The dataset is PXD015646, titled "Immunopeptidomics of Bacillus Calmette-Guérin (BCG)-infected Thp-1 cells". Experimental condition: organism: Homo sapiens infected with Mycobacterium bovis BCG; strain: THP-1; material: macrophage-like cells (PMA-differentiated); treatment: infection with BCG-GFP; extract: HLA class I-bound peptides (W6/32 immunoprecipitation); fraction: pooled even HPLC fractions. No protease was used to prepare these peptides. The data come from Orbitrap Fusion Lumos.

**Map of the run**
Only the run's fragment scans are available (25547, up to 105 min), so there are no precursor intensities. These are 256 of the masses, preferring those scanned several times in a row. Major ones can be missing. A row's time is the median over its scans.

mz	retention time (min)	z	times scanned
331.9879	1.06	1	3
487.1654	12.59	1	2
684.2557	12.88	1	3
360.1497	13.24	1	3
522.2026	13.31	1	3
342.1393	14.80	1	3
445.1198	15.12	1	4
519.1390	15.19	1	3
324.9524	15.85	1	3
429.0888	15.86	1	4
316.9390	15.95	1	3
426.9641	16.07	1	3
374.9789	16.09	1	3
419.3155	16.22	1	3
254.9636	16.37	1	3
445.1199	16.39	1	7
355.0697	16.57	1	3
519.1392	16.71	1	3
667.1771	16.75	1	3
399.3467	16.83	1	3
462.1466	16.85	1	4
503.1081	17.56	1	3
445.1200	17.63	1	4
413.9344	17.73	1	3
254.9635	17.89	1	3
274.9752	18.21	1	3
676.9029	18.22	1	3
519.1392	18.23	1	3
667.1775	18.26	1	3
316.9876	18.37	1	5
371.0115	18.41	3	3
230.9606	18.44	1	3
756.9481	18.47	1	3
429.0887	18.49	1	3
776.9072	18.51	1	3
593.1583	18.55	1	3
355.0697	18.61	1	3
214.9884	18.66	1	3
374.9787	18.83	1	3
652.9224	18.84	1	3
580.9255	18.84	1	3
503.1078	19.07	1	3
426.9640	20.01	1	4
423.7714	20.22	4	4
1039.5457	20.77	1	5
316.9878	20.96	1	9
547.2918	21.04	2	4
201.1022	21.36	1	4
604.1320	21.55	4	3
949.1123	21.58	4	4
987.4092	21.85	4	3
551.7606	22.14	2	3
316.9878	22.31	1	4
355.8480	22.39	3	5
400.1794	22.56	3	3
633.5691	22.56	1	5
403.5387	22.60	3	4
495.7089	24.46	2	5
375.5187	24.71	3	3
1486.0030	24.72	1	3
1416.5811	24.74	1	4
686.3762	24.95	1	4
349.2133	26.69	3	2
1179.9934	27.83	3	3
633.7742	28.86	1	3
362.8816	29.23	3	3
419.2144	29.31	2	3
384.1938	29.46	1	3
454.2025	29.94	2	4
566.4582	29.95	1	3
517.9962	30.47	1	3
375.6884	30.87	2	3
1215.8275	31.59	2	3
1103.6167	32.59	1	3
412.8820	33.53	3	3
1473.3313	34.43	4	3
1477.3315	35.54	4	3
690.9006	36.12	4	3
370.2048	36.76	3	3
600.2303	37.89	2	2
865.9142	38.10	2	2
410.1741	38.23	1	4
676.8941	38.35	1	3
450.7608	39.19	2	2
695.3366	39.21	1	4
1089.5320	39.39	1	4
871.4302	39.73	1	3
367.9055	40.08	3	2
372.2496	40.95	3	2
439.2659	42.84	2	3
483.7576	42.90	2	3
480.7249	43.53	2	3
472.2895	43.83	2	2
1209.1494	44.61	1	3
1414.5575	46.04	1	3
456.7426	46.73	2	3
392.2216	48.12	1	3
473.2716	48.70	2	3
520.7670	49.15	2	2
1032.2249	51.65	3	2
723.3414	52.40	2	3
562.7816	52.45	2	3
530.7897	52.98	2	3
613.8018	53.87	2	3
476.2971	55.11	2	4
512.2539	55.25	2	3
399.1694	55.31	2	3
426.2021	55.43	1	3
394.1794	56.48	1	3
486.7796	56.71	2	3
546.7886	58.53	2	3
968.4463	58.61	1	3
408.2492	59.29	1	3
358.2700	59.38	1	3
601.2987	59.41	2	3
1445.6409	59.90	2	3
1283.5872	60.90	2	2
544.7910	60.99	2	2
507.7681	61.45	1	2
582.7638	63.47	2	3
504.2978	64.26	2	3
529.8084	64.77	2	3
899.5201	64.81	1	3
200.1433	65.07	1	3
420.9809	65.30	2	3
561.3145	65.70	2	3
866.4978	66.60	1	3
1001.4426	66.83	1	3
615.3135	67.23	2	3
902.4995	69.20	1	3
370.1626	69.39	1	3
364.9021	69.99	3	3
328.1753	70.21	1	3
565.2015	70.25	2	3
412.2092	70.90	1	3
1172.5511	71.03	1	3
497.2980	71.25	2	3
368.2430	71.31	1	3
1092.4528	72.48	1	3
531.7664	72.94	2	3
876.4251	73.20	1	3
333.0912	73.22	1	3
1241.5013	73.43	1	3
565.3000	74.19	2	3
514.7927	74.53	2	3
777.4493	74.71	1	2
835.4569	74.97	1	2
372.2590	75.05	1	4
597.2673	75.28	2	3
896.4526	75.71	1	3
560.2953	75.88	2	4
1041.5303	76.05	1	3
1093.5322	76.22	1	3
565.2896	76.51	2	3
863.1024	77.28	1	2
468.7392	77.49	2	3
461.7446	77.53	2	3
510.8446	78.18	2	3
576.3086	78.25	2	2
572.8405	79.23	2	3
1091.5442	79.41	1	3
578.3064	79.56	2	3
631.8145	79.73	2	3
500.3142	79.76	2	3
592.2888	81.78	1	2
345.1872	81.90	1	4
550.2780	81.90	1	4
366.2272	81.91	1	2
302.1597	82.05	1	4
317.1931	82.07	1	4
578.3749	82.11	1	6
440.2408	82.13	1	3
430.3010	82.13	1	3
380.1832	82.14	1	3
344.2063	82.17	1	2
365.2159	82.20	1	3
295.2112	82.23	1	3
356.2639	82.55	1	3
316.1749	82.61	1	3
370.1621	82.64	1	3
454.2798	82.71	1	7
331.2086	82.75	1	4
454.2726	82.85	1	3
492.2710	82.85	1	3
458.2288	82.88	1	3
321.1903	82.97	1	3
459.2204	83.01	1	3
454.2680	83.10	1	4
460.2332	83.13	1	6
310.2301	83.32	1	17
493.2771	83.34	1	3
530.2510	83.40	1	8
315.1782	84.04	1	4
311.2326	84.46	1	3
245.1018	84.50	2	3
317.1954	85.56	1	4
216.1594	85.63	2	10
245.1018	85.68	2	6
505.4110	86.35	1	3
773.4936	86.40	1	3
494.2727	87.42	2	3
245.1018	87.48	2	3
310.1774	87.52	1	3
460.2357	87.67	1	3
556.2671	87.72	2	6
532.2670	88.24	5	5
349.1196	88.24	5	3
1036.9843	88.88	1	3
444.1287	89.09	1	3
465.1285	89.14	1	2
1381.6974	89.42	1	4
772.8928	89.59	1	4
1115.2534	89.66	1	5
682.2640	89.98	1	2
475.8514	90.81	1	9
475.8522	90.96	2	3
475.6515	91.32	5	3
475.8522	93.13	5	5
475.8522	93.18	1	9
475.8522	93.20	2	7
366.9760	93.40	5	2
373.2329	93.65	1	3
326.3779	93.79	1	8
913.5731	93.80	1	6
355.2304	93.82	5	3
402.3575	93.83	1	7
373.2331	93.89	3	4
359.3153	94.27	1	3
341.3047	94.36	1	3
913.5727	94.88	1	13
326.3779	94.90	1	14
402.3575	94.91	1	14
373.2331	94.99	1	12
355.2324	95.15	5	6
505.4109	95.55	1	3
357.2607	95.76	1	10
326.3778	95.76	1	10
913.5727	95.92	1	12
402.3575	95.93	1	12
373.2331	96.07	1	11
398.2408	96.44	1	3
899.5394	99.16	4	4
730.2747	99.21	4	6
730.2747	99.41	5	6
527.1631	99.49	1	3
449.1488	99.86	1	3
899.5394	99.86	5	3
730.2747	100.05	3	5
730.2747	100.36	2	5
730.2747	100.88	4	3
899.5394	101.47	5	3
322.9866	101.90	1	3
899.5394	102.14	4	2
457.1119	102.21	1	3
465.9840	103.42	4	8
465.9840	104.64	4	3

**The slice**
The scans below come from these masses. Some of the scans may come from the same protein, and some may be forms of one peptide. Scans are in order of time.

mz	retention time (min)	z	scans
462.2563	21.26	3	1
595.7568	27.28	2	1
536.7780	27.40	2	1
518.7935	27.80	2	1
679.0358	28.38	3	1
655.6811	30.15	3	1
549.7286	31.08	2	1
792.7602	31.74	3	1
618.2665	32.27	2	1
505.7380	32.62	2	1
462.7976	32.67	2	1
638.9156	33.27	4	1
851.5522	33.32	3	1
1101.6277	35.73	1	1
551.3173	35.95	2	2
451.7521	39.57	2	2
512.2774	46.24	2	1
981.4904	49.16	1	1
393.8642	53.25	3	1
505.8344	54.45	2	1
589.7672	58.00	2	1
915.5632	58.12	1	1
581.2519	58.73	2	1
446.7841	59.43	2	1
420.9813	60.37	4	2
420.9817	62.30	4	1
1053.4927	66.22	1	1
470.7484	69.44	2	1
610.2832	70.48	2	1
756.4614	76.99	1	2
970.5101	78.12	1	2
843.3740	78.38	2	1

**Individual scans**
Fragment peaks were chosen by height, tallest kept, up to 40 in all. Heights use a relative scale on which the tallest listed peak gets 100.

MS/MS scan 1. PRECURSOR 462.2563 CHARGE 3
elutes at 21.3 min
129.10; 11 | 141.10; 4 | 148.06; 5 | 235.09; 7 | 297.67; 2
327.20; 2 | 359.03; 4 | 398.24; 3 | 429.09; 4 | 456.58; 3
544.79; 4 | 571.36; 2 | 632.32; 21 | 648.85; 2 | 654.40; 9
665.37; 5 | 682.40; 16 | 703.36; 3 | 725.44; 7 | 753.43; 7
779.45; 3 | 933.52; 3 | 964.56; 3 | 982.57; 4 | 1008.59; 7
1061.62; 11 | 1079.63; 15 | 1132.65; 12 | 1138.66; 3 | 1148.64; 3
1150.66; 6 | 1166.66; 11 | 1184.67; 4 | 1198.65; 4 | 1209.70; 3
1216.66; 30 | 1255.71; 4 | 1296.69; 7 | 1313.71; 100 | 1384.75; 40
Candidate: APKRTQAPTKASE
Match confidence: high
Alternative assignments: none
Source protein: Large ribosomal subunit protein eL29 (RPL29, P47914, Homo sapiens)
Explained peaks:
mz,ion
148.06,y1
235.09,y2
632.32,y6
703.36,y7
544.79,y10^2
1216.66,y11
1313.71,y12
682.40,b6
753.43,b7
1079.63,b10
1150.66,b11
1198.65,y11-H2O
1296.69,y12-NH3
665.37,b6-NH3
933.52,b9-H2O
1061.62,b10-H2O
1132.65,b11-H2O
141.10,a2
654.40,a6
725.44,a7
456.58,prec-NH3^3
1384.75,prec
327.20,internal PTK
398.24,internal APTK

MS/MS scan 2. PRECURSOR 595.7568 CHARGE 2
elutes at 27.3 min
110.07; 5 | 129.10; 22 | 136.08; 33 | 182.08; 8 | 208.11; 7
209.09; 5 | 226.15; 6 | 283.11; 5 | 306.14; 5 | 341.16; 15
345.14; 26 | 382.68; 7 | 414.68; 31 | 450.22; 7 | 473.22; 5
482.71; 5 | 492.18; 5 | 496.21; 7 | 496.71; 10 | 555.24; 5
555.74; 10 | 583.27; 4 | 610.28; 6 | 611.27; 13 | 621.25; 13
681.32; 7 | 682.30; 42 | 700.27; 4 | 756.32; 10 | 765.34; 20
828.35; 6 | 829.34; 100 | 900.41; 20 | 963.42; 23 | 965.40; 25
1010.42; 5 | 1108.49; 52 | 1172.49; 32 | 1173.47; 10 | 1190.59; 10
Candidate: QPHQHAM[Oxidation]YY
Match confidence: high
Alternative assignments: none
Source protein: Insulin-degrading enzyme (IDE, P14735, Homo sapiens)
Explained peaks:
mz,ion
182.08,y1
345.14,y2
492.18,y3
700.27,y5
965.40,y7
208.11,b2-H2O
209.09,b2-NH3
473.22,b4-H2O
610.28,b5-H2O
611.27,b5-NH3
306.14,b5-NH3^2
681.32,b6-H2O
682.30,b6-NH3
341.16,b6-H2O^2
829.34,b7-NH3
414.68,b7-H2O^2
496.21,b8-H2O^2
496.71,b8-NH3^2
110.07,Imm-H
136.08,Imm-Y

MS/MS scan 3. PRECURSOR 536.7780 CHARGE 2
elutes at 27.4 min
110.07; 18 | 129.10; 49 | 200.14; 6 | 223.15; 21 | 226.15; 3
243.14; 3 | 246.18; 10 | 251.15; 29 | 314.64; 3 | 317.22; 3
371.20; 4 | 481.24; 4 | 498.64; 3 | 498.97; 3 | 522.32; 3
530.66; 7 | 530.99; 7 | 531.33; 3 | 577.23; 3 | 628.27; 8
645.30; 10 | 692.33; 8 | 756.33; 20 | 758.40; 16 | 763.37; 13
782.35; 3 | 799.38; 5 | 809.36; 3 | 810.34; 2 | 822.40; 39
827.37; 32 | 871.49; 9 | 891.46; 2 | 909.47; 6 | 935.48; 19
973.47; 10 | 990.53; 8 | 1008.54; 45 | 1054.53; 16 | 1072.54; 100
Candidate: HLTEM[Oxidation]QAKV
Match confidence: high
Alternative assignments: none
Source protein: Leupaxin (LPXN, O60711, Homo sapiens)
Explained peaks:
mz,ion
246.18,y2
317.22,y3
822.40,y7
935.48,y8
251.15,b2
481.24,b4
628.27,b5
314.64,b5^2
756.33,b6
827.37,b7
758.40,y7-CH4SO
871.49,y8-CH4SO
692.33,b6-CH4SO
763.37,b7-CH4SO
809.36,b7-H2O
810.34,b7-NH3
891.46,b8-CH4SO
223.15,a2
799.38,a7
1072.54,prec
110.07,Imm-H

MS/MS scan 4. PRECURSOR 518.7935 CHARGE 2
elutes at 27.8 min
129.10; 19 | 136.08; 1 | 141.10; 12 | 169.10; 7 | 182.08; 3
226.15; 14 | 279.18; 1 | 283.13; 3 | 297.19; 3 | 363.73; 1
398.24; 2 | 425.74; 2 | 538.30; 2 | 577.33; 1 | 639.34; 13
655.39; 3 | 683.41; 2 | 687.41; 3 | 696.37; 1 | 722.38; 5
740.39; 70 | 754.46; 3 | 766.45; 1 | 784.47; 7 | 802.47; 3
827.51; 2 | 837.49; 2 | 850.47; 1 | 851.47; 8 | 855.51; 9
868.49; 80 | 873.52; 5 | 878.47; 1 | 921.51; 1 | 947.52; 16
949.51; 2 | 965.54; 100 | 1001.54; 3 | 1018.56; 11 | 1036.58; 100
Candidate: APKTTRVTY
Match confidence: high
Alternative assignments: none
Source protein: Dolichyl-diphosphooligosaccharide--protein glycosyltransferase subunit 2 (RPN2, P04844, Homo sapiens)
Explained peaks:
mz,ion
182.08,y1
283.13,y2
538.30,y4
639.34,y5
740.39,y6
868.49,y7
965.54,y8
169.10,b2
297.19,b3
398.24,b4
655.39,b6
754.46,b7
855.51,b8
722.38,y6-H2O
850.47,y7-H2O
851.47,y7-NH3
425.74,y7-H2O^2
947.52,y8-H2O
279.18,b3-H2O
837.49,b8-H2O
141.10,a2
827.51,a8
1036.58,prec
226.15,internal PK
683.41,internal PKTTRV
136.08,Imm-Y

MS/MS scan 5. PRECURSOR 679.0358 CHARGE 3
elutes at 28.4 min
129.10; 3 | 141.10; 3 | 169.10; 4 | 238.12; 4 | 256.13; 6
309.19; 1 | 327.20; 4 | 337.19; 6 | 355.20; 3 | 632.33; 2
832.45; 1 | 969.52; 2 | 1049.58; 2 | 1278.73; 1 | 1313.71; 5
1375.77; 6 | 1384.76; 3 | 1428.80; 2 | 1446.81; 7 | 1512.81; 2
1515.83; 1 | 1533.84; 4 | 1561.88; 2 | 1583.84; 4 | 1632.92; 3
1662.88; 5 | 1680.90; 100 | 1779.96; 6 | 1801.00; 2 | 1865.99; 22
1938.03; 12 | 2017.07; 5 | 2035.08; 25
Compared with scan 1, this peptide measures about 650.34 Da heavier. The peaks in common include that scan's y6 and y12. Moved by the same mass: that scan's b11 to 1801.00 (b18 here).
Candidate: PASVPAQAPKRTQAPTKASE
Match confidence: high
Alternative assignments: none
Source protein: Large ribosomal subunit protein eL29 (RPL29, P47914, Homo sapiens)
Explained peaks:
mz,ion
632.33,y6
1313.71,y12
1384.76,y13
1512.81,y14
1583.84,y15
1680.90,y16
1779.96,y17
1938.03,y19
969.52,y19^2
169.10,b2
256.13,b3
355.20,b4
1801.00,b18
1662.88,y16-H2O
832.45,y16-NH3^2
238.12,b3-H2O
337.19,b4-H2O
141.10,a2
327.20,a4
2035.08,prec

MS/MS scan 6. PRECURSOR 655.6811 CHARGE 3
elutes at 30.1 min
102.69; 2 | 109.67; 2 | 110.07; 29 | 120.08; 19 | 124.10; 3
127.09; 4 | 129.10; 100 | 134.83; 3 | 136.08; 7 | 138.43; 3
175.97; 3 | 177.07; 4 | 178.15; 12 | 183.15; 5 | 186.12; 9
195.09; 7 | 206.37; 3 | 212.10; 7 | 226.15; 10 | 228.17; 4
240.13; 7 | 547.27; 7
Candidate: none found

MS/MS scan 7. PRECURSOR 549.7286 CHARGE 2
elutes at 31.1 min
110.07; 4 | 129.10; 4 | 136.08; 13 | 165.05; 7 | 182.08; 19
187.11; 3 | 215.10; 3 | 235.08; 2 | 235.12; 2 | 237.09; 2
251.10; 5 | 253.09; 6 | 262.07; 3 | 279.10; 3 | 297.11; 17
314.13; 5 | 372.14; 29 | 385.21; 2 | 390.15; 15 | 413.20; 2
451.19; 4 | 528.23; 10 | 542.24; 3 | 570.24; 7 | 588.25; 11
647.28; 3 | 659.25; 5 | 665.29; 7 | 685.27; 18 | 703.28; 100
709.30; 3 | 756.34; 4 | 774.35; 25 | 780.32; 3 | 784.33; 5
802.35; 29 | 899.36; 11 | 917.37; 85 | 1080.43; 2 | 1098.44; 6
Candidate: HDHPTDVDY
Match confidence: high
Alternative assignments: none
Source protein: Pescadillo homolog (PES1, O00541, Homo sapiens)
Explained peaks:
mz,ion
182.08,y1
297.11,y2
709.30,y6
253.09,b2
390.15,b3
588.25,b5
703.28,b6
802.35,b7
917.37,b8
279.10,y2-H2O
235.08,b2-H2O
372.14,b3-H2O
570.24,b5-H2O
685.27,b6-H2O
784.33,b7-H2O
899.36,b8-H2O
774.35,a7
1098.44,prec
187.11,internal DV-CO
215.10,internal DV
235.12,internal HP
314.13,internal PTD
413.20,internal PTDV
451.19,internal DHPT
528.23,internal PTDVD
110.07,Imm-H
136.08,Imm-Y

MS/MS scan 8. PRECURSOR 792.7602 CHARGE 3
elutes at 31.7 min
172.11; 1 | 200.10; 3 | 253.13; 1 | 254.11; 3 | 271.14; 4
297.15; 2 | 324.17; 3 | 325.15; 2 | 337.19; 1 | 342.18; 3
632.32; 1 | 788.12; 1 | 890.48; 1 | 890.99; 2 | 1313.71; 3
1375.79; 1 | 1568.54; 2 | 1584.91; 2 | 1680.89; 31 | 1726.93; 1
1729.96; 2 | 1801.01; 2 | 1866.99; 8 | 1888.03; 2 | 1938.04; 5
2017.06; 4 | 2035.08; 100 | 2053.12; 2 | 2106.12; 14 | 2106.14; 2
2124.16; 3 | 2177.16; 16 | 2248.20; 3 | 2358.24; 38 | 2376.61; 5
Compared with scan 5, the neutral mass is about 341.17 Da heavier. Shared peaks include that scan's y6, y12, y16 and y19.
Candidate: QAAAPASVPAQAPKRTQAPTKASE
Match confidence: fairly high
Alternative assignments: none
Source protein: Large ribosomal subunit protein eL29 (RPL29, P47914, Homo sapiens)
Explained peaks:
mz,ion
632.32,y6
1313.71,y12
1680.89,y16
890.48,y17^2
1866.99,y18
1938.04,y19
2035.08,y20
2106.14,y21
2177.16,y22
2248.20,y23
200.10,b2
271.14,b3
342.18,b4
2017.06,y20-H2O
253.13,b3-H2O
254.11,b3-NH3
324.17,b4-H2O
325.15,b4-NH3
1726.93,b18-H2O
2053.12,b21-H2O
2124.16,b22-H2O
172.11,a2
297.15,internal PAQ
890.99,y17^2 isotope

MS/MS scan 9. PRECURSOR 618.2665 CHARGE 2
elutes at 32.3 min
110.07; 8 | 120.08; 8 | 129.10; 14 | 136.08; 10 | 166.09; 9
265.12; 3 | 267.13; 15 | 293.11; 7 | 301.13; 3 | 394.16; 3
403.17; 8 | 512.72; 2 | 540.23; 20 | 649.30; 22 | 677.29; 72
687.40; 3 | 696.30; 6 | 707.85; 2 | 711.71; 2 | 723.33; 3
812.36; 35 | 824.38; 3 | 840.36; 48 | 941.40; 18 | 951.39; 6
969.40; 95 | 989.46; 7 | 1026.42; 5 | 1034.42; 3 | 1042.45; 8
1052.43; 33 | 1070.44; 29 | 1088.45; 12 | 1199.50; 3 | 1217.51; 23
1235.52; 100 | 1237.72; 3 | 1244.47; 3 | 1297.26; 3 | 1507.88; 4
Candidate: MDRHHYETF
Match confidence: high
Alternative assignments: none
Source protein: Extracellular serine/threonine protein kinase FAM20C (FAM20C, Q8IXL6, Homo sapiens)
Explained peaks:
mz,ion
166.09,y1
267.13,y2
696.30,y5
989.46,y7
403.17,b3
540.23,b4
677.29,b5
840.36,b6
969.40,b7
1070.44,b8
951.39,b7-H2O
1052.43,b8-H2O
649.30,a5
812.36,a6
941.40,a7
1042.45,a8
1235.52,prec
265.12,internal YE-CO
293.11,internal YE
301.13,internal HY
394.16,internal YET
110.07,Imm-H
120.08,Imm-F
136.08,Imm-Y

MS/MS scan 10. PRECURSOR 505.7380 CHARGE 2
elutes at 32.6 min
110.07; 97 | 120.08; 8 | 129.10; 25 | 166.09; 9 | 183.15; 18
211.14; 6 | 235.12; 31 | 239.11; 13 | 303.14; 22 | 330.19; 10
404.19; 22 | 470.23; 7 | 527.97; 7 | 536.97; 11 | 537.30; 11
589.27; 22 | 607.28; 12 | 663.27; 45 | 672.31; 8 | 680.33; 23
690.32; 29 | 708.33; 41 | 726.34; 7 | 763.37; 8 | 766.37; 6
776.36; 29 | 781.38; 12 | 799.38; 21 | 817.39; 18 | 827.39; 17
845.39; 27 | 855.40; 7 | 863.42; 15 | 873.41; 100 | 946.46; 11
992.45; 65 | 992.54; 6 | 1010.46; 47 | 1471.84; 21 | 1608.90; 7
Candidate: HPISGDTHF
Match confidence: high
Alternative assignments: none
Source protein: Matrix metalloproteinase-25 (MMP25, Q9NPA2, Homo sapiens)
Explained peaks:
mz,ion
166.09,y1
303.14,y2
404.19,y3
663.27,y6
776.36,y7
873.41,y8
235.12,b2
607.28,b6
708.33,b7
845.39,b8
855.40,y8-H2O
330.19,b3-H2O
589.27,b6-H2O
690.32,b7-H2O
680.33,a7
817.39,a8
1010.46,prec
183.15,internal PI-CO
211.14,internal PI
239.11,internal TH
470.23,internal PISGD
110.07,Imm-H
120.08,Imm-F

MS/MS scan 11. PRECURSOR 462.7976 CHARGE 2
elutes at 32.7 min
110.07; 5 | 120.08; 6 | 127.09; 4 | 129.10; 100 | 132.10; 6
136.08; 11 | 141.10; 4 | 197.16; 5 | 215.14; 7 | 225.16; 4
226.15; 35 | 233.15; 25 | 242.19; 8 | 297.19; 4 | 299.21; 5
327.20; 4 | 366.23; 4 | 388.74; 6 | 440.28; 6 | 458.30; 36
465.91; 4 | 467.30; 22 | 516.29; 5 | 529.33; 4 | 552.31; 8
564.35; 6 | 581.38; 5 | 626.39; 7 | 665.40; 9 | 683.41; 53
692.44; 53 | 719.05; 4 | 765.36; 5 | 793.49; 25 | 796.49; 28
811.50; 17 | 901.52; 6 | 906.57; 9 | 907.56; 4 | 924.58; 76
Candidate: KLGPAPKTL
Match confidence: high
Alternative assignments: none
Source protein: Helicase-like transcription factor (HLTF, Q14527, Homo sapiens)
Explained peaks:
mz,ion
132.10,y1
233.15,y2
458.30,y4
529.33,y5
626.39,y6
683.41,y7
796.49,y8
242.19,b2
299.21,b3
467.30,b5
564.35,b6
692.44,b7
793.49,b8
215.14,y2-H2O
440.28,y4-H2O
665.40,y7-H2O
225.16,b2-NH3
388.74,b8-NH3^2
924.58,prec
226.15,internal PK
297.19,internal APK
327.20,internal PKT

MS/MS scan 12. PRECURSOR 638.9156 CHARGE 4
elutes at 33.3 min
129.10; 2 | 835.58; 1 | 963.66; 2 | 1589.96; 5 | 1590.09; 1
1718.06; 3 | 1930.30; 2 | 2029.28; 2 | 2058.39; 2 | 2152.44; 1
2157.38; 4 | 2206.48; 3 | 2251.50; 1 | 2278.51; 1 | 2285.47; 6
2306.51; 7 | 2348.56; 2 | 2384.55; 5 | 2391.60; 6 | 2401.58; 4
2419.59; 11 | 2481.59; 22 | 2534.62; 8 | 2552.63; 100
Candidate: APVKKLVVKGGKKKKQVLKFTLD
Match confidence: high
Alternative assignments: none
Source protein: Large ribosomal subunit protein eL22 (RPL22, P35268, Homo sapiens)
Explained peaks:
mz,ion
1589.96,y14
1718.06,y15
2029.28,y18
2157.38,y19
2285.47,y20
2384.55,y21
2481.59,y22
835.58,b8
963.66,b9
1590.09,b15
1930.30,b18
2058.39,b19
2306.51,b21
2419.59,b22
2401.58,b22-H2O
2278.51,a21
2391.60,a22
2552.63,prec

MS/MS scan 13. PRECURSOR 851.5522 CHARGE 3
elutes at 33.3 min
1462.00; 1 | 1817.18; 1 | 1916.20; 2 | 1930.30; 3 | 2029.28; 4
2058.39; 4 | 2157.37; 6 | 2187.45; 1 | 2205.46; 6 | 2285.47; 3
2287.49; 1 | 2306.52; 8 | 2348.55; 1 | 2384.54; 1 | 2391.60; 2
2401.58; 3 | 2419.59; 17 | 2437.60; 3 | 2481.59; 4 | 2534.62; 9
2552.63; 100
The same neutral mass as scan 12, in a different charge state and at about the same time. The peaks in common include that scan's b19, b21, b22, y18, y19, y20, y21 and y22.
Candidate: APVKKLVVKGGKKKKQVLKFTLD
Match confidence: high
Alternative assignments: none
Source protein: Large ribosomal subunit protein eL22 (RPL22, P35268, Homo sapiens)
Explained peaks:
mz,ion
1916.20,y17
2029.28,y18
2157.37,y19
2285.47,y20
2384.54,y21
2481.59,y22
1462.00,b14
1930.30,b18
2058.39,b19
2205.46,b20
2306.52,b21
2419.59,b22
2187.45,b20-H2O
2401.58,b22-H2O
2391.60,a22
2552.63,prec

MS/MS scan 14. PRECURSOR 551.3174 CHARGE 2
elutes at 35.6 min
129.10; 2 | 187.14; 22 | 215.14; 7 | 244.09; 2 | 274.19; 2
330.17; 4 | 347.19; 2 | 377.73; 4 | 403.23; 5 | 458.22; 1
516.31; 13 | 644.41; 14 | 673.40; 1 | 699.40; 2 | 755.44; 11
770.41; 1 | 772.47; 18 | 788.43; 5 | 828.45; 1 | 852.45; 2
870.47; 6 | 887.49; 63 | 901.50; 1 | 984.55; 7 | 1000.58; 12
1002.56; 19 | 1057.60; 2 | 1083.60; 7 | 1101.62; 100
Candidate: TLDQKIERV
Match confidence: high
Alternative assignments: none
Source protein: EMILIN-2 (EMILIN2, Q9BXX0, Homo sapiens)
Explained peaks:
mz,ion
274.19,y2
403.23,y3
516.31,y4
644.41,y5
772.47,y6
887.49,y7
1000.58,y8
215.14,b2
330.17,b3
458.22,b4
699.40,b6
828.45,b7
984.55,b8
755.44,y6-NH3
377.73,y6-H2O^2
870.47,y7-NH3
187.14,a2
1101.62,prec
244.09,internal DQ

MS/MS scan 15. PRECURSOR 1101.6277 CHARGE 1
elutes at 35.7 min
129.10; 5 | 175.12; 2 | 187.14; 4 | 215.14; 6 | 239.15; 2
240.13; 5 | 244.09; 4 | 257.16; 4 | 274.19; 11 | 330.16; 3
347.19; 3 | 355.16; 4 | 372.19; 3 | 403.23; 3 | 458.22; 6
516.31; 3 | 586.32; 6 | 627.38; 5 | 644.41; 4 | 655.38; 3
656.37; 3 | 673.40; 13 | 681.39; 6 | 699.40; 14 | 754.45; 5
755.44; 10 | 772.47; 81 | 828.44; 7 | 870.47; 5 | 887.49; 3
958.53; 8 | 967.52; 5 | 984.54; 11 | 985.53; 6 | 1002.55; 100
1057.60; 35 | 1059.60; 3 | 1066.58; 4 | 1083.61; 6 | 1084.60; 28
Same neutral mass as scan 14, at another charge and at about the same time. The peaks in common include scan 14's b7, b8, y2, y3, y4, y5, y6 and y7.
Candidate: TLDQKIERV
Match confidence: high
Alternative assignments: none
Source protein: EMILIN-2 (EMILIN2, Q9BXX0, Homo sapiens)
Explained peaks:
mz,ion
274.19,y2
403.23,y3
516.31,y4
644.41,y5
772.47,y6
887.49,y7
215.14,b2
330.16,b3
458.22,b4
586.32,b5
699.40,b6
828.44,b7
984.54,b8
627.38,y5-NH3
754.45,y6-H2O
755.44,y6-NH3
870.47,y7-NH3
681.39,b6-H2O
967.52,b8-NH3
187.14,a2
1083.61,prec-H2O
1084.60,prec-NH3
244.09,internal DQ
257.16,internal QK
372.19,internal DQK

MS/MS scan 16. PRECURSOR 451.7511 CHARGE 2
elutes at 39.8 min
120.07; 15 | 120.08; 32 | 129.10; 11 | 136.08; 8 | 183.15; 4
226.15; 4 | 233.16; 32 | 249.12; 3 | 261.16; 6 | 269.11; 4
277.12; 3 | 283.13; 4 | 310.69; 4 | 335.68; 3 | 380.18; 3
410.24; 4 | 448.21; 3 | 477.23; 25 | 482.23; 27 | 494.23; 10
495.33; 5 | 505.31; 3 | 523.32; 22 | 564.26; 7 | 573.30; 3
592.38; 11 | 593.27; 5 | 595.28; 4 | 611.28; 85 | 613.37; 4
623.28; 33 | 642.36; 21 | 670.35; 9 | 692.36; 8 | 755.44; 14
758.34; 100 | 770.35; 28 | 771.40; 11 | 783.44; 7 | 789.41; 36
Candidate: LPKSPPYT
Match confidence: high
Alternative assignments: none
Source protein: Eukaryotic translation initiation factor 4B (EIF4B, P23588, Homo sapiens)
Explained peaks:
mz,ion
120.07,y1
283.13,y2
380.18,y3
477.23,y4
564.26,y5
692.36,y6
789.41,y7
523.32,b5
310.69,b6^2
783.44,b7
771.40,y7-H2O
505.31,b5-H2O
183.15,a2
495.33,a5
755.44,a7
410.24,internal PKSP
670.35,internal PKSPPY
136.08,Imm-Y

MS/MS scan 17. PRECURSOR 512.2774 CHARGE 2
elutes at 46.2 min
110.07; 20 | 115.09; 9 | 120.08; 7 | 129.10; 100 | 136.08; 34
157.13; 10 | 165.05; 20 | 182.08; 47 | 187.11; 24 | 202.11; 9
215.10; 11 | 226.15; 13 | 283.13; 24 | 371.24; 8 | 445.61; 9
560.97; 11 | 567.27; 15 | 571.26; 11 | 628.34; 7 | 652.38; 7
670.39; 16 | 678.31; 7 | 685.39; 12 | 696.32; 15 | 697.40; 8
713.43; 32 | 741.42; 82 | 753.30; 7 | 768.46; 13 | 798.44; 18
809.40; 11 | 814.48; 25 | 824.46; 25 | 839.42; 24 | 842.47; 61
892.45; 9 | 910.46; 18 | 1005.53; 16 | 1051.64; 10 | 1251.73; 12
Candidate: LAIRDTATY
Match confidence: high
Alternative assignments: none
Source protein: Sodium/hydrogen exchanger 6 (SLC9A6, Q92581, Homo sapiens)
Explained peaks:
mz,ion
182.08,y1
283.13,y2
839.42,y7
910.46,y8
670.39,b6
741.42,b7
842.47,b8
892.45,y8-H2O
652.38,b6-H2O
824.46,b8-H2O
157.13,a2
713.43,a7
814.48,a8
136.08,Imm-Y

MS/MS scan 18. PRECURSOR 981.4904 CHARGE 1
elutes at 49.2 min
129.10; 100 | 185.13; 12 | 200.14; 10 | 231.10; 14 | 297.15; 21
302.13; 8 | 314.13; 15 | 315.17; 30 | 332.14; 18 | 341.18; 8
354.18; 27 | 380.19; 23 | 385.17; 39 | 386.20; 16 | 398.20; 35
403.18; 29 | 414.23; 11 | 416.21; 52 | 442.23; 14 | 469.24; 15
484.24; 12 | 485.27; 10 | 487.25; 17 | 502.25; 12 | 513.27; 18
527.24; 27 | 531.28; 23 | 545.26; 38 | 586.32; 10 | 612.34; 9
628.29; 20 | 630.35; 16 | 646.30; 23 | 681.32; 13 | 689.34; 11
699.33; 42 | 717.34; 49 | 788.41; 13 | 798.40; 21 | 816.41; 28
Candidate: DAKTETAVF
Match confidence: high
Alternative assignments: none
Source protein: Serine/threonine-protein phosphatase 6 regulatory subunit 3 (PPP6R3, Q5H9R7, Homo sapiens)
Explained peaks:
mz,ion
315.17,b3
416.21,b4
545.26,b5
646.30,b6
717.34,b7
816.41,b8
398.20,b4-H2O
527.24,b5-H2O
628.29,b6-H2O
699.33,b7-H2O
798.40,b8-H2O
689.34,a7
788.41,a8
200.14,internal AK
231.10,internal TE
302.13,internal ETA
314.13,internal TET-H2O
332.14,internal TET
403.18,internal TETA

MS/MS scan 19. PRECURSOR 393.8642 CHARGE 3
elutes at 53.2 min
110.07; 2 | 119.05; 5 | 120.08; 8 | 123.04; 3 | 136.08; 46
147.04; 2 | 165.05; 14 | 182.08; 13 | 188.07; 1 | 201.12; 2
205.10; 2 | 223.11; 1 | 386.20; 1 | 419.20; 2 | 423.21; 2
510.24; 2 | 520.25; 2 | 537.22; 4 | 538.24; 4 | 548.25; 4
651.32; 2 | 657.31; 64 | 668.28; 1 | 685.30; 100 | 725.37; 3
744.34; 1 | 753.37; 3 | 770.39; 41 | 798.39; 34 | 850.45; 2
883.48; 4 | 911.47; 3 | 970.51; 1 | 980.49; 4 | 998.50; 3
Candidate: FDREHLLSY
Match confidence: high
Alternative assignments: none
Source protein: Tropomodulin-3 (TMOD3, Q9NYL9, Homo sapiens)
Explained peaks:
mz,ion
182.08,y1
419.20,b3
548.25,b4
685.30,b5
798.39,b6
911.47,b7
998.50,b8
668.28,b5-NH3
980.49,b8-H2O
520.25,a4
657.31,a5
770.39,a6
883.48,a7
970.51,a8
201.12,internal LS
423.21,internal REH
538.24,internal DREH
110.07,Imm-H
120.08,Imm-F
136.08,Imm-Y

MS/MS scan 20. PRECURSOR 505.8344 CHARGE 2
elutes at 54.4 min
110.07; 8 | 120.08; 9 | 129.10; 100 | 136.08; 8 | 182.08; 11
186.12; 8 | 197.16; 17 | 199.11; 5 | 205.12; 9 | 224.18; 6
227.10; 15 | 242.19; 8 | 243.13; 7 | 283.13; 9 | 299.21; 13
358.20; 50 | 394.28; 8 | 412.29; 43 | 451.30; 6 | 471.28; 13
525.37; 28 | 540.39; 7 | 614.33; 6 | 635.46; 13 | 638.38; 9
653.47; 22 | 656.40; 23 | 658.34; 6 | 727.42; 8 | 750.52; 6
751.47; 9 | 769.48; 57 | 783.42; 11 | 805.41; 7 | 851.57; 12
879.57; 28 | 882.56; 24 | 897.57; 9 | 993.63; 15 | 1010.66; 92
Candidate: KLLGKLPEL
Match confidence: high
Alternative assignments: none
Source protein: Nuclear receptor subfamily 4 group A member 2 (NR4A2, P43354, Homo sapiens)
Explained peaks:
mz,ion
358.20,y3
471.28,y4
656.40,y6
769.48,y7
882.56,y8
242.19,b2
412.29,b4
540.39,b5
653.47,b6
750.52,b7
879.57,b8
243.13,y2-H2O
638.38,y6-H2O
751.47,y7-H2O
224.18,b2-H2O
394.28,b4-H2O
635.46,b6-H2O
851.57,a8
1010.66,prec
186.12,internal GK
199.11,internal PE-CO
227.10,internal PE
299.21,internal LGK

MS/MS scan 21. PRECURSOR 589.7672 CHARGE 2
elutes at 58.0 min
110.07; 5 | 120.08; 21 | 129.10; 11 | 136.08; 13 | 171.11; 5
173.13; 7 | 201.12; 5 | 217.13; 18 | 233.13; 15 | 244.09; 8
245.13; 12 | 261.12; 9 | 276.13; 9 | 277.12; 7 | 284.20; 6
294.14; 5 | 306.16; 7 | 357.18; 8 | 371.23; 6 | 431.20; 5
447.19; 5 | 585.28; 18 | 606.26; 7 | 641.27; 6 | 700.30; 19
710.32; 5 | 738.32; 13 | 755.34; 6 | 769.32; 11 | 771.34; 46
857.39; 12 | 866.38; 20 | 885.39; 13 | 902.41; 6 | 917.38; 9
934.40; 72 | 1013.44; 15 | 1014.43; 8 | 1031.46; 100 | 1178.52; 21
Candidate: FPYADGPHQF
Match confidence: high
Alternative assignments: none
Source protein: Lysosomal alpha-mannosidase (MAN2B1, O00754, Homo sapiens)
Explained peaks:
mz,ion
294.14,y2
431.20,y3
585.28,y5
700.30,y6
771.34,y7
934.40,y8
1031.46,y9
245.13,b2
885.39,b8
1013.44,b9
276.13,y2-H2O
277.12,y2-NH3
917.38,y8-NH3
1014.43,y9-NH3
217.13,a2
857.39,a8
1178.52,prec
233.13,internal PY-CO
244.09,internal ADG
261.12,internal PY
447.19,internal PYAD
110.07,Imm-H
120.08,Imm-F
136.08,Imm-Y

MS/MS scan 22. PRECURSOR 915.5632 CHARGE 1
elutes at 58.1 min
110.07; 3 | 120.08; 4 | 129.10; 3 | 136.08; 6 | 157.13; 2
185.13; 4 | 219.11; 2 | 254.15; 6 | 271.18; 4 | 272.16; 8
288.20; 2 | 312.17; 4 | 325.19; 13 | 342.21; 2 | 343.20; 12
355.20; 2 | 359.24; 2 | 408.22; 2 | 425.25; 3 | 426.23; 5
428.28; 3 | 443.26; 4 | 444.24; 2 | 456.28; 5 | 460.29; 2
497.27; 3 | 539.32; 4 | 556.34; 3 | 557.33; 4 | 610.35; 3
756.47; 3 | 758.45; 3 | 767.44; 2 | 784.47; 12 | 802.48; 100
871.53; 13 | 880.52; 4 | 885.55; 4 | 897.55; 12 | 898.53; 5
Candidate: ALSALTARL
Match confidence: high
Alternative assignments: none
Source protein: Dolichyl-diphosphooligosaccharide--protein glycosyltransferase subunit 2 (RPN2, P04844, Homo sapiens)
Explained peaks:
mz,ion
288.20,y2
359.24,y3
460.29,y4
185.13,b2
272.16,b3
343.20,b4
456.28,b5
557.33,b6
784.47,b8
443.26,y4-NH3
556.34,y5-NH3
325.19,b4-H2O
539.32,b6-H2O
610.35,b7-H2O
767.44,b8-NH3
157.13,a2
428.28,a5
756.47,a8
897.55,prec-H2O
898.53,prec-NH3

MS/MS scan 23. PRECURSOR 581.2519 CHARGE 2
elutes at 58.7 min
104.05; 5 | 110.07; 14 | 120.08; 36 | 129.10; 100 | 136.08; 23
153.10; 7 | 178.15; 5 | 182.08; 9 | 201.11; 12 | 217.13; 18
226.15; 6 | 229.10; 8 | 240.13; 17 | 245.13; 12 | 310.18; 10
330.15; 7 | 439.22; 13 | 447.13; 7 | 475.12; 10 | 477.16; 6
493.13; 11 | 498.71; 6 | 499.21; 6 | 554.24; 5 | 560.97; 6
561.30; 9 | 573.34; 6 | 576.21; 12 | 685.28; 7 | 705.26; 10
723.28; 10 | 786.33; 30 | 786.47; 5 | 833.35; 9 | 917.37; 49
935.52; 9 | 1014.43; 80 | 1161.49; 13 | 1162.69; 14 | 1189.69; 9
Candidate: FPMTMDEKY
Match confidence: high
Alternative assignments: none
Source protein: Cullin-3 (CUL3, Q13618, Homo sapiens)
Explained peaks:
mz,ion
182.08,y1
310.18,y2
439.22,y3
554.24,y4
685.28,y5
786.33,y6
917.37,y7
1014.43,y8
245.13,b2
723.28,b6
498.71,y8-H2O^2
217.13,a2
1161.49,prec
201.11,internal PM-CO
229.10,internal PM
330.15,internal PMT
477.16,internal TMDE
576.21,internal PMTMD
705.26,internal PMTMDE
104.05,Imm-M
120.08,Imm-F
136.08,Imm-Y
499.21,y8-H2O^2 isotope

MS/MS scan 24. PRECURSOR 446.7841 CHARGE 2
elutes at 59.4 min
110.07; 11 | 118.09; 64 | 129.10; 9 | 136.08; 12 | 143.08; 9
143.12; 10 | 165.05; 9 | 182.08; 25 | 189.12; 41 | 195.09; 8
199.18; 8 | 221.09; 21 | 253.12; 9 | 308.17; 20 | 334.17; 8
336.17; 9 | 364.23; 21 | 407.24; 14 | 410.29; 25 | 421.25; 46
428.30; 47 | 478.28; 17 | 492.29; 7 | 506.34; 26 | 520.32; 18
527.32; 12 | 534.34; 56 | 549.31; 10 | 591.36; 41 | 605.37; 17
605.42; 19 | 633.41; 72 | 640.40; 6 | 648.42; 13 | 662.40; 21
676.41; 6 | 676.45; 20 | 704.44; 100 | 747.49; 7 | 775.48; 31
Candidate: ILHGLVAAV
Match confidence: medium
Alternative assignments: VLHALGLAV (very low)
Source protein: Integrator complex subunit 13 (INTS13, Q9NVM9, Homo sapiens), if the peptide is right
Explained peaks for the leading candidate:
mz,ion
118.09,y1
189.12,y2
364.23,b3
421.25,b4
534.34,b5
633.41,b6
704.44,b7
775.48,b8
199.18,a2
506.34,a5
676.45,a7
747.49,a8
143.08,internal AA
195.09,internal HG
308.17,internal LHG
407.24,internal HGLV
110.07,Imm-H

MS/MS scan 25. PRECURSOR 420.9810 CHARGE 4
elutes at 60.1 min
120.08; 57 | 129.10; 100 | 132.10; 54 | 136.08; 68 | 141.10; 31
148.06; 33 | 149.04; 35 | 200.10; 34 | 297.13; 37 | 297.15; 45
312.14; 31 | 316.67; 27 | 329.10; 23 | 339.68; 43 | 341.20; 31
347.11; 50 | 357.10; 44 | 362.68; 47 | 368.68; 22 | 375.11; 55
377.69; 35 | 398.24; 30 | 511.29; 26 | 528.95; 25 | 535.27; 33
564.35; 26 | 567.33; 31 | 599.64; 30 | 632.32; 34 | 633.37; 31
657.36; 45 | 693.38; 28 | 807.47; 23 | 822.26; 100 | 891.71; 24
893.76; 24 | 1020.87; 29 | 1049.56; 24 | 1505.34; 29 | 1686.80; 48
Candidate: PAQAPKRTQAPTKASE
Match confidence: fairly high
Alternative assignments: none
Source protein: Large ribosomal subunit protein eL29 (RPL29, P47914, Homo sapiens)
Explained peaks:
mz,ion
148.06,y1
535.27,y5
632.32,y6
316.67,y6^2
657.36,y12^2
297.15,b3
141.10,a2

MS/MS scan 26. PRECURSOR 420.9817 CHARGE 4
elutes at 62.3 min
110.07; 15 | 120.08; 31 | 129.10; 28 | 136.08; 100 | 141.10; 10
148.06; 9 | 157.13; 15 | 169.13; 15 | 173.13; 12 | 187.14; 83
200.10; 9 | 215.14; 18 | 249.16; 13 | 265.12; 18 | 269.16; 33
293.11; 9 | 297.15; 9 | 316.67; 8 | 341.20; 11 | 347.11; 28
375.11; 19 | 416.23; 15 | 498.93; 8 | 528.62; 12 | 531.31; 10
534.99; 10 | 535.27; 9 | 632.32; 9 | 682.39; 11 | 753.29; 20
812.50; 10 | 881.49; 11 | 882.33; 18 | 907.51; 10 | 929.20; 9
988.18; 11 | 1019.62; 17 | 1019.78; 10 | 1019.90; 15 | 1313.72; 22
Same precursor as scan 25, but 2 min later. Shared peaks include that scan's b3, y1, y5, y6 and y6^2.
Candidate: PAQAPKRTQAPTKASE
Match confidence: fairly high
Alternative assignments: none
Source protein: Large ribosomal subunit protein eL29 (RPL29, P47914, Homo sapiens)
Explained peaks:
mz,ion
148.06,y1
535.27,y5
632.32,y6
316.67,y6^2
1313.72,y12
528.62,y15^3
297.15,b3
141.10,a2
269.16,a3

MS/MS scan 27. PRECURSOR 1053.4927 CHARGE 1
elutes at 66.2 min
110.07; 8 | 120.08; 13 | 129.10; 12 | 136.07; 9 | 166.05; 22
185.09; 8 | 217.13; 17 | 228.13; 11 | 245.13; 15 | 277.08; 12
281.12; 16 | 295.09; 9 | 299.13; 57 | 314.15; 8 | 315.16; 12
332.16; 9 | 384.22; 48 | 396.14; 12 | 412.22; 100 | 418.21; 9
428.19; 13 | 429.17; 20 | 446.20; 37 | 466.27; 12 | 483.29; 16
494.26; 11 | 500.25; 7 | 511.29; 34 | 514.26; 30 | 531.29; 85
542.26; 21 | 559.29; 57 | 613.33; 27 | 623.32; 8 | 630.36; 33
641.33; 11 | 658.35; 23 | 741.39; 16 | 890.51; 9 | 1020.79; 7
Candidate: FPSNLVTEM[Oxidation]
Match confidence: high
Alternative assignments: none
Source protein: Solute carrier family 38 member 10 (SLC38A10, Q9HBR0, Homo sapiens)
Explained peaks:
mz,ion
166.05,y1
295.09,y2
396.14,y3
245.13,b2
332.16,b3
446.20,b4
559.29,b5
658.35,b6
277.08,y2-H2O
428.19,b4-H2O
429.17,b4-NH3
542.26,b5-NH3
641.33,b6-NH3
741.39,b7-H2O
217.13,a2
418.21,a4
531.29,a5
630.36,a6
281.12,internal PSN-H2O
299.13,internal PSN
315.16,internal SNL
412.22,internal PSNL
511.29,internal PSNLV
120.08,Imm-F

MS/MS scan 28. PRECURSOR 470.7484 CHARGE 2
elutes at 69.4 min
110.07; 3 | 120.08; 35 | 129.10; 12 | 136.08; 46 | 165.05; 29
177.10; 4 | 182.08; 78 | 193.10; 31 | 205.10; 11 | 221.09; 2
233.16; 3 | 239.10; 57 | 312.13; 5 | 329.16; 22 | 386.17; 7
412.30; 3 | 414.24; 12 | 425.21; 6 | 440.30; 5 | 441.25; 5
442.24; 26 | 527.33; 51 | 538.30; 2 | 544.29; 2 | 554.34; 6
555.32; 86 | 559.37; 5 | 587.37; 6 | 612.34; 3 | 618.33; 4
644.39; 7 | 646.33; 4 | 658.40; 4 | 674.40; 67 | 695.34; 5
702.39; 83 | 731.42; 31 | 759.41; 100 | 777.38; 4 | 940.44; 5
Candidate: DGRIIFGY
Match confidence: high
Alternative assignments: none
Source protein: Plexin domain-containing protein 2 (PLXDC2, Q6UX71, Homo sapiens)
Explained peaks:
mz,ion
182.08,y1
239.10,y2
386.17,y3
329.16,b3
442.24,b4
555.32,b5
702.39,b6
759.41,b7
221.09,y2-H2O
312.13,b3-NH3
425.21,b4-NH3
538.30,b5-NH3
414.24,a4
527.33,a5
674.40,a6
731.42,a7
177.10,internal FG-CO
205.10,internal FG
440.30,internal GRII
120.08,Imm-F
136.08,Imm-Y

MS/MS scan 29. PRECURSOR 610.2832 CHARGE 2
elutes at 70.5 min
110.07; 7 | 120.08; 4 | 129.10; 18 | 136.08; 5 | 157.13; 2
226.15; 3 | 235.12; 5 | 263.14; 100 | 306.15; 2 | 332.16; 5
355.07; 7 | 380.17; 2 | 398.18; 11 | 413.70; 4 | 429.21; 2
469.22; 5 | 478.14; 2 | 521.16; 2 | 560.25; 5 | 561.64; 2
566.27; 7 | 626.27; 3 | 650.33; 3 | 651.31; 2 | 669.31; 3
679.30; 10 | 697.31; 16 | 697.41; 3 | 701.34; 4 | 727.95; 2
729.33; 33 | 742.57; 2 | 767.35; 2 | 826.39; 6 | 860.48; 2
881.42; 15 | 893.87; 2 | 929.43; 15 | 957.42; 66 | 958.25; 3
Candidate: YPHPAYPMPF
Match confidence: fairly high
Alternative assignments: none
Source protein: Galectin-9 (LGALS9, O00182, Homo sapiens) (or a close relative)
Explained peaks:
mz,ion
263.14,y2
398.18,b3
566.27,b5
729.33,b6
826.39,b7
413.70,b7^2
957.42,b8
380.17,b3-H2O
701.34,a6
929.43,a8
235.12,internal PH
306.15,internal HPA
332.16,internal PAY
429.21,internal PAYP
469.22,internal HPAY
560.25,internal PAYPM
110.07,Imm-H
120.08,Imm-F
136.08,Imm-Y

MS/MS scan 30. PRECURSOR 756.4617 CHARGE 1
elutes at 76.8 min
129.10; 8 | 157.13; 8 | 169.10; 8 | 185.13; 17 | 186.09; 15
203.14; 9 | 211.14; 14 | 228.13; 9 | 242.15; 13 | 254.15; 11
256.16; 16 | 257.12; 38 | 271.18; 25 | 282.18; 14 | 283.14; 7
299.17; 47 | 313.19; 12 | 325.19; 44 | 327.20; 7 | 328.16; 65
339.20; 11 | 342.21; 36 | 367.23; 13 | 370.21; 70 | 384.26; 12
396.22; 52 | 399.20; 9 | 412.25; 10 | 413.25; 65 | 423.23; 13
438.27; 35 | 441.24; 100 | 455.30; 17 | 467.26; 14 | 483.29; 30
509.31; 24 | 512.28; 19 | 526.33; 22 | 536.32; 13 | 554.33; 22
Candidate: AALGGALAL
Match confidence: fairly high
Alternative assignments: ALAGGALLA (very low)
Source protein: Mitotic-spindle organizing protein 2B (MZT2B, Q6NZ67, Homo sapiens)
Explained peaks for the leading candidate:
mz,ion
203.14,y2
256.16,b3
313.19,b4
370.21,b5
441.24,b6
554.33,b7
185.13,y2-H2O
423.23,b6-H2O
536.32,b7-H2O
342.21,a5
413.25,a6
526.33,a7
186.09,internal GGA
228.13,internal LGG
242.15,internal ALG
299.17,internal ALGG

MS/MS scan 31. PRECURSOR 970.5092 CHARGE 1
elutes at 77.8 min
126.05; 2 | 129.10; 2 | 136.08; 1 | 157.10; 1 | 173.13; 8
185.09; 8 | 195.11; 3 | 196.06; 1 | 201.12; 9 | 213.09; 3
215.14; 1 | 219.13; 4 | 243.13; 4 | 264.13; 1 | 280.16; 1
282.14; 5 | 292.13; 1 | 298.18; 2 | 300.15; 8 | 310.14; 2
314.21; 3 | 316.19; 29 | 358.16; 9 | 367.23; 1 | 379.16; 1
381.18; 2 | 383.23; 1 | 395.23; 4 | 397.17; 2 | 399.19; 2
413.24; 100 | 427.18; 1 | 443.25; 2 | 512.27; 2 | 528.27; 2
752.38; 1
Candidate: SILEDPPSI
Match confidence: high
Alternative assignments: none
Source protein: Integrator complex subunit 13 (INTS13, Q9NVM9, Homo sapiens)
Explained peaks:
mz,ion
219.13,y2
316.19,y3
413.24,y4
528.27,y5
201.12,b2
314.21,b3
443.25,b4
752.38,b7
298.18,y3-H2O
395.23,y4-H2O
173.13,a2
157.10,internal PS-CO
185.09,internal PS
195.11,internal PP
213.09,internal DP
215.14,internal LE-CO
243.13,internal LE
264.13,internal PPS-H2O
282.14,internal PPS
310.14,internal DPP
358.16,internal LED
397.17,internal DPPS

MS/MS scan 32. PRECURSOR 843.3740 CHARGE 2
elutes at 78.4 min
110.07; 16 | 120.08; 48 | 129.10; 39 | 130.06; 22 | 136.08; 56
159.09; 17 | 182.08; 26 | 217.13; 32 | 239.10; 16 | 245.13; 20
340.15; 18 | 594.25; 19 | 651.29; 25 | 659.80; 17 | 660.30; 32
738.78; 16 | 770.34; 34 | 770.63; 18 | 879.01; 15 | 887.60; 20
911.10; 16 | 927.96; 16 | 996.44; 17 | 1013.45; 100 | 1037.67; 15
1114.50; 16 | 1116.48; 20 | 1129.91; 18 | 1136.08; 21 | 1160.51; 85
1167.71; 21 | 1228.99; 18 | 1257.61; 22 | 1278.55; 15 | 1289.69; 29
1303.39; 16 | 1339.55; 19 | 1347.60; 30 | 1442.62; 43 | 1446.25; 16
Against scan 21, the neutral mass is about 507.21 Da heavier. The peaks in common include scan 21's b2 and b9. Shifted by that mass: scan 21's y7 to 1278.55 (y11 here).
Candidate: FPYADGPHQFWTGY
Match confidence: high
Alternative assignments: none
Source protein: Lysosomal alpha-mannosidase (MAN2B1, O00754, Homo sapiens)
Explained peaks:
mz,ion
182.08,y1
239.10,y2
340.15,y3
1278.55,y11
245.13,b2
594.25,b5
1013.45,b9
1160.51,b10
217.13,a2
110.07,Imm-H
120.08,Imm-F
136.08,Imm-Y
159.09,Imm-W

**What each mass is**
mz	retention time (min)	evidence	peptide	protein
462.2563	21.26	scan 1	APKRTQAPTKASE	RPL29
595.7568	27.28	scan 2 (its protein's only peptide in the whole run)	QPHQHAM[Oxidation]YY	IDE (rests on one peptide)
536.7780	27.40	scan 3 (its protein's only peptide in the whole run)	HLTEM[Oxidation]QAKV	LPXN (rests on one peptide)
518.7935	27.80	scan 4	APKTTRVTY	RPN2
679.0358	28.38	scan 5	PASVPAQAPKRTQAPTKASE	RPL29
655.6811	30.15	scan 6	unlabelled	-
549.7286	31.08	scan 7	HDHPTDVDY	PES1
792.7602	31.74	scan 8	QAAAPASVPAQAPKRTQAPTKASE	RPL29
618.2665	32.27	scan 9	MDRHHYETF	FAM20C
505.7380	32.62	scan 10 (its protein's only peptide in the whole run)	HPISGDTHF	MMP25 (rests on one peptide)
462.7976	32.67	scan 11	KLGPAPKTL	HLTF
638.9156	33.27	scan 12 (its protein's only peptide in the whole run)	APVKKLVVKGGKKKKQVLKFTLD	RPL22 (rests on one peptide)
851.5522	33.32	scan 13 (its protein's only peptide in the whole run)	APVKKLVVKGGKKKKQVLKFTLD	RPL22 (rests on one peptide)
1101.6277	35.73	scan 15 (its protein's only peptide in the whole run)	TLDQKIERV	EMILIN2 (rests on one peptide)
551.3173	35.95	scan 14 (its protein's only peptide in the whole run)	TLDQKIERV	EMILIN2 (rests on one peptide)
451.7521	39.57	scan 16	LPKSPPYT	EIF4B
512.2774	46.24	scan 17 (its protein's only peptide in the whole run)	LAIRDTATY	SLC9A6 (rests on one peptide)
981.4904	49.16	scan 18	DAKTETAVF	PPP6R3
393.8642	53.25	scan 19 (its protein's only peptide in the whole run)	FDREHLLSY	TMOD3 (rests on one peptide)
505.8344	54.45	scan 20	KLLGKLPEL	NR4A2
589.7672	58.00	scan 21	FPYADGPHQF	MAN2B1
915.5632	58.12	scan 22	ALSALTARL	RPN2
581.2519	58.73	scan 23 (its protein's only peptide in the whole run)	FPMTMDEKY	CUL3 (rests on one peptide)
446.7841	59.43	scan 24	ILHGLVAAV (uncertain)	INTS13, if the peptide is right
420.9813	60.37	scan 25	PAQAPKRTQAPTKASE	RPL29
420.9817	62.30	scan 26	PAQAPKRTQAPTKASE	RPL29
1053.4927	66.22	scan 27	FPSNLVTEM[Oxidation]	SLC38A10
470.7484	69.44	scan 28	DGRIIFGY	PLXDC2
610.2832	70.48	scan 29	YPHPAYPMPF	LGALS9 (or a close relative)
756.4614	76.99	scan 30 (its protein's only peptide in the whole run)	AALGGALAL	MZT2B (rests on one peptide)
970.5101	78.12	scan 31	SILEDPPSI	INTS13
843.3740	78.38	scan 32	FPYADGPHQFWTGY	MAN2B1

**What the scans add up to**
- Scans 1, 5, 8, 25 and 26: 4 peptides of Large ribosomal subunit protein eL29 (RPL29, P47914, Homo sapiens). These scans cover residues 136-159 of its 159 residues.
- Scans 4 and 22: 2 peptides of Dolichyl-diphosphooligosaccharide--protein glycosyltransferase subunit 2 (RPN2, P04844, Homo sapiens). These scans cover residues 144-152 and 390-398 of its 631 residues.
- Scans 21 and 32: 2 peptides of Lysosomal alpha-mannosidase (MAN2B1, O00754, Homo sapiens). These scans cover residues 378-391 of its 1011 residues.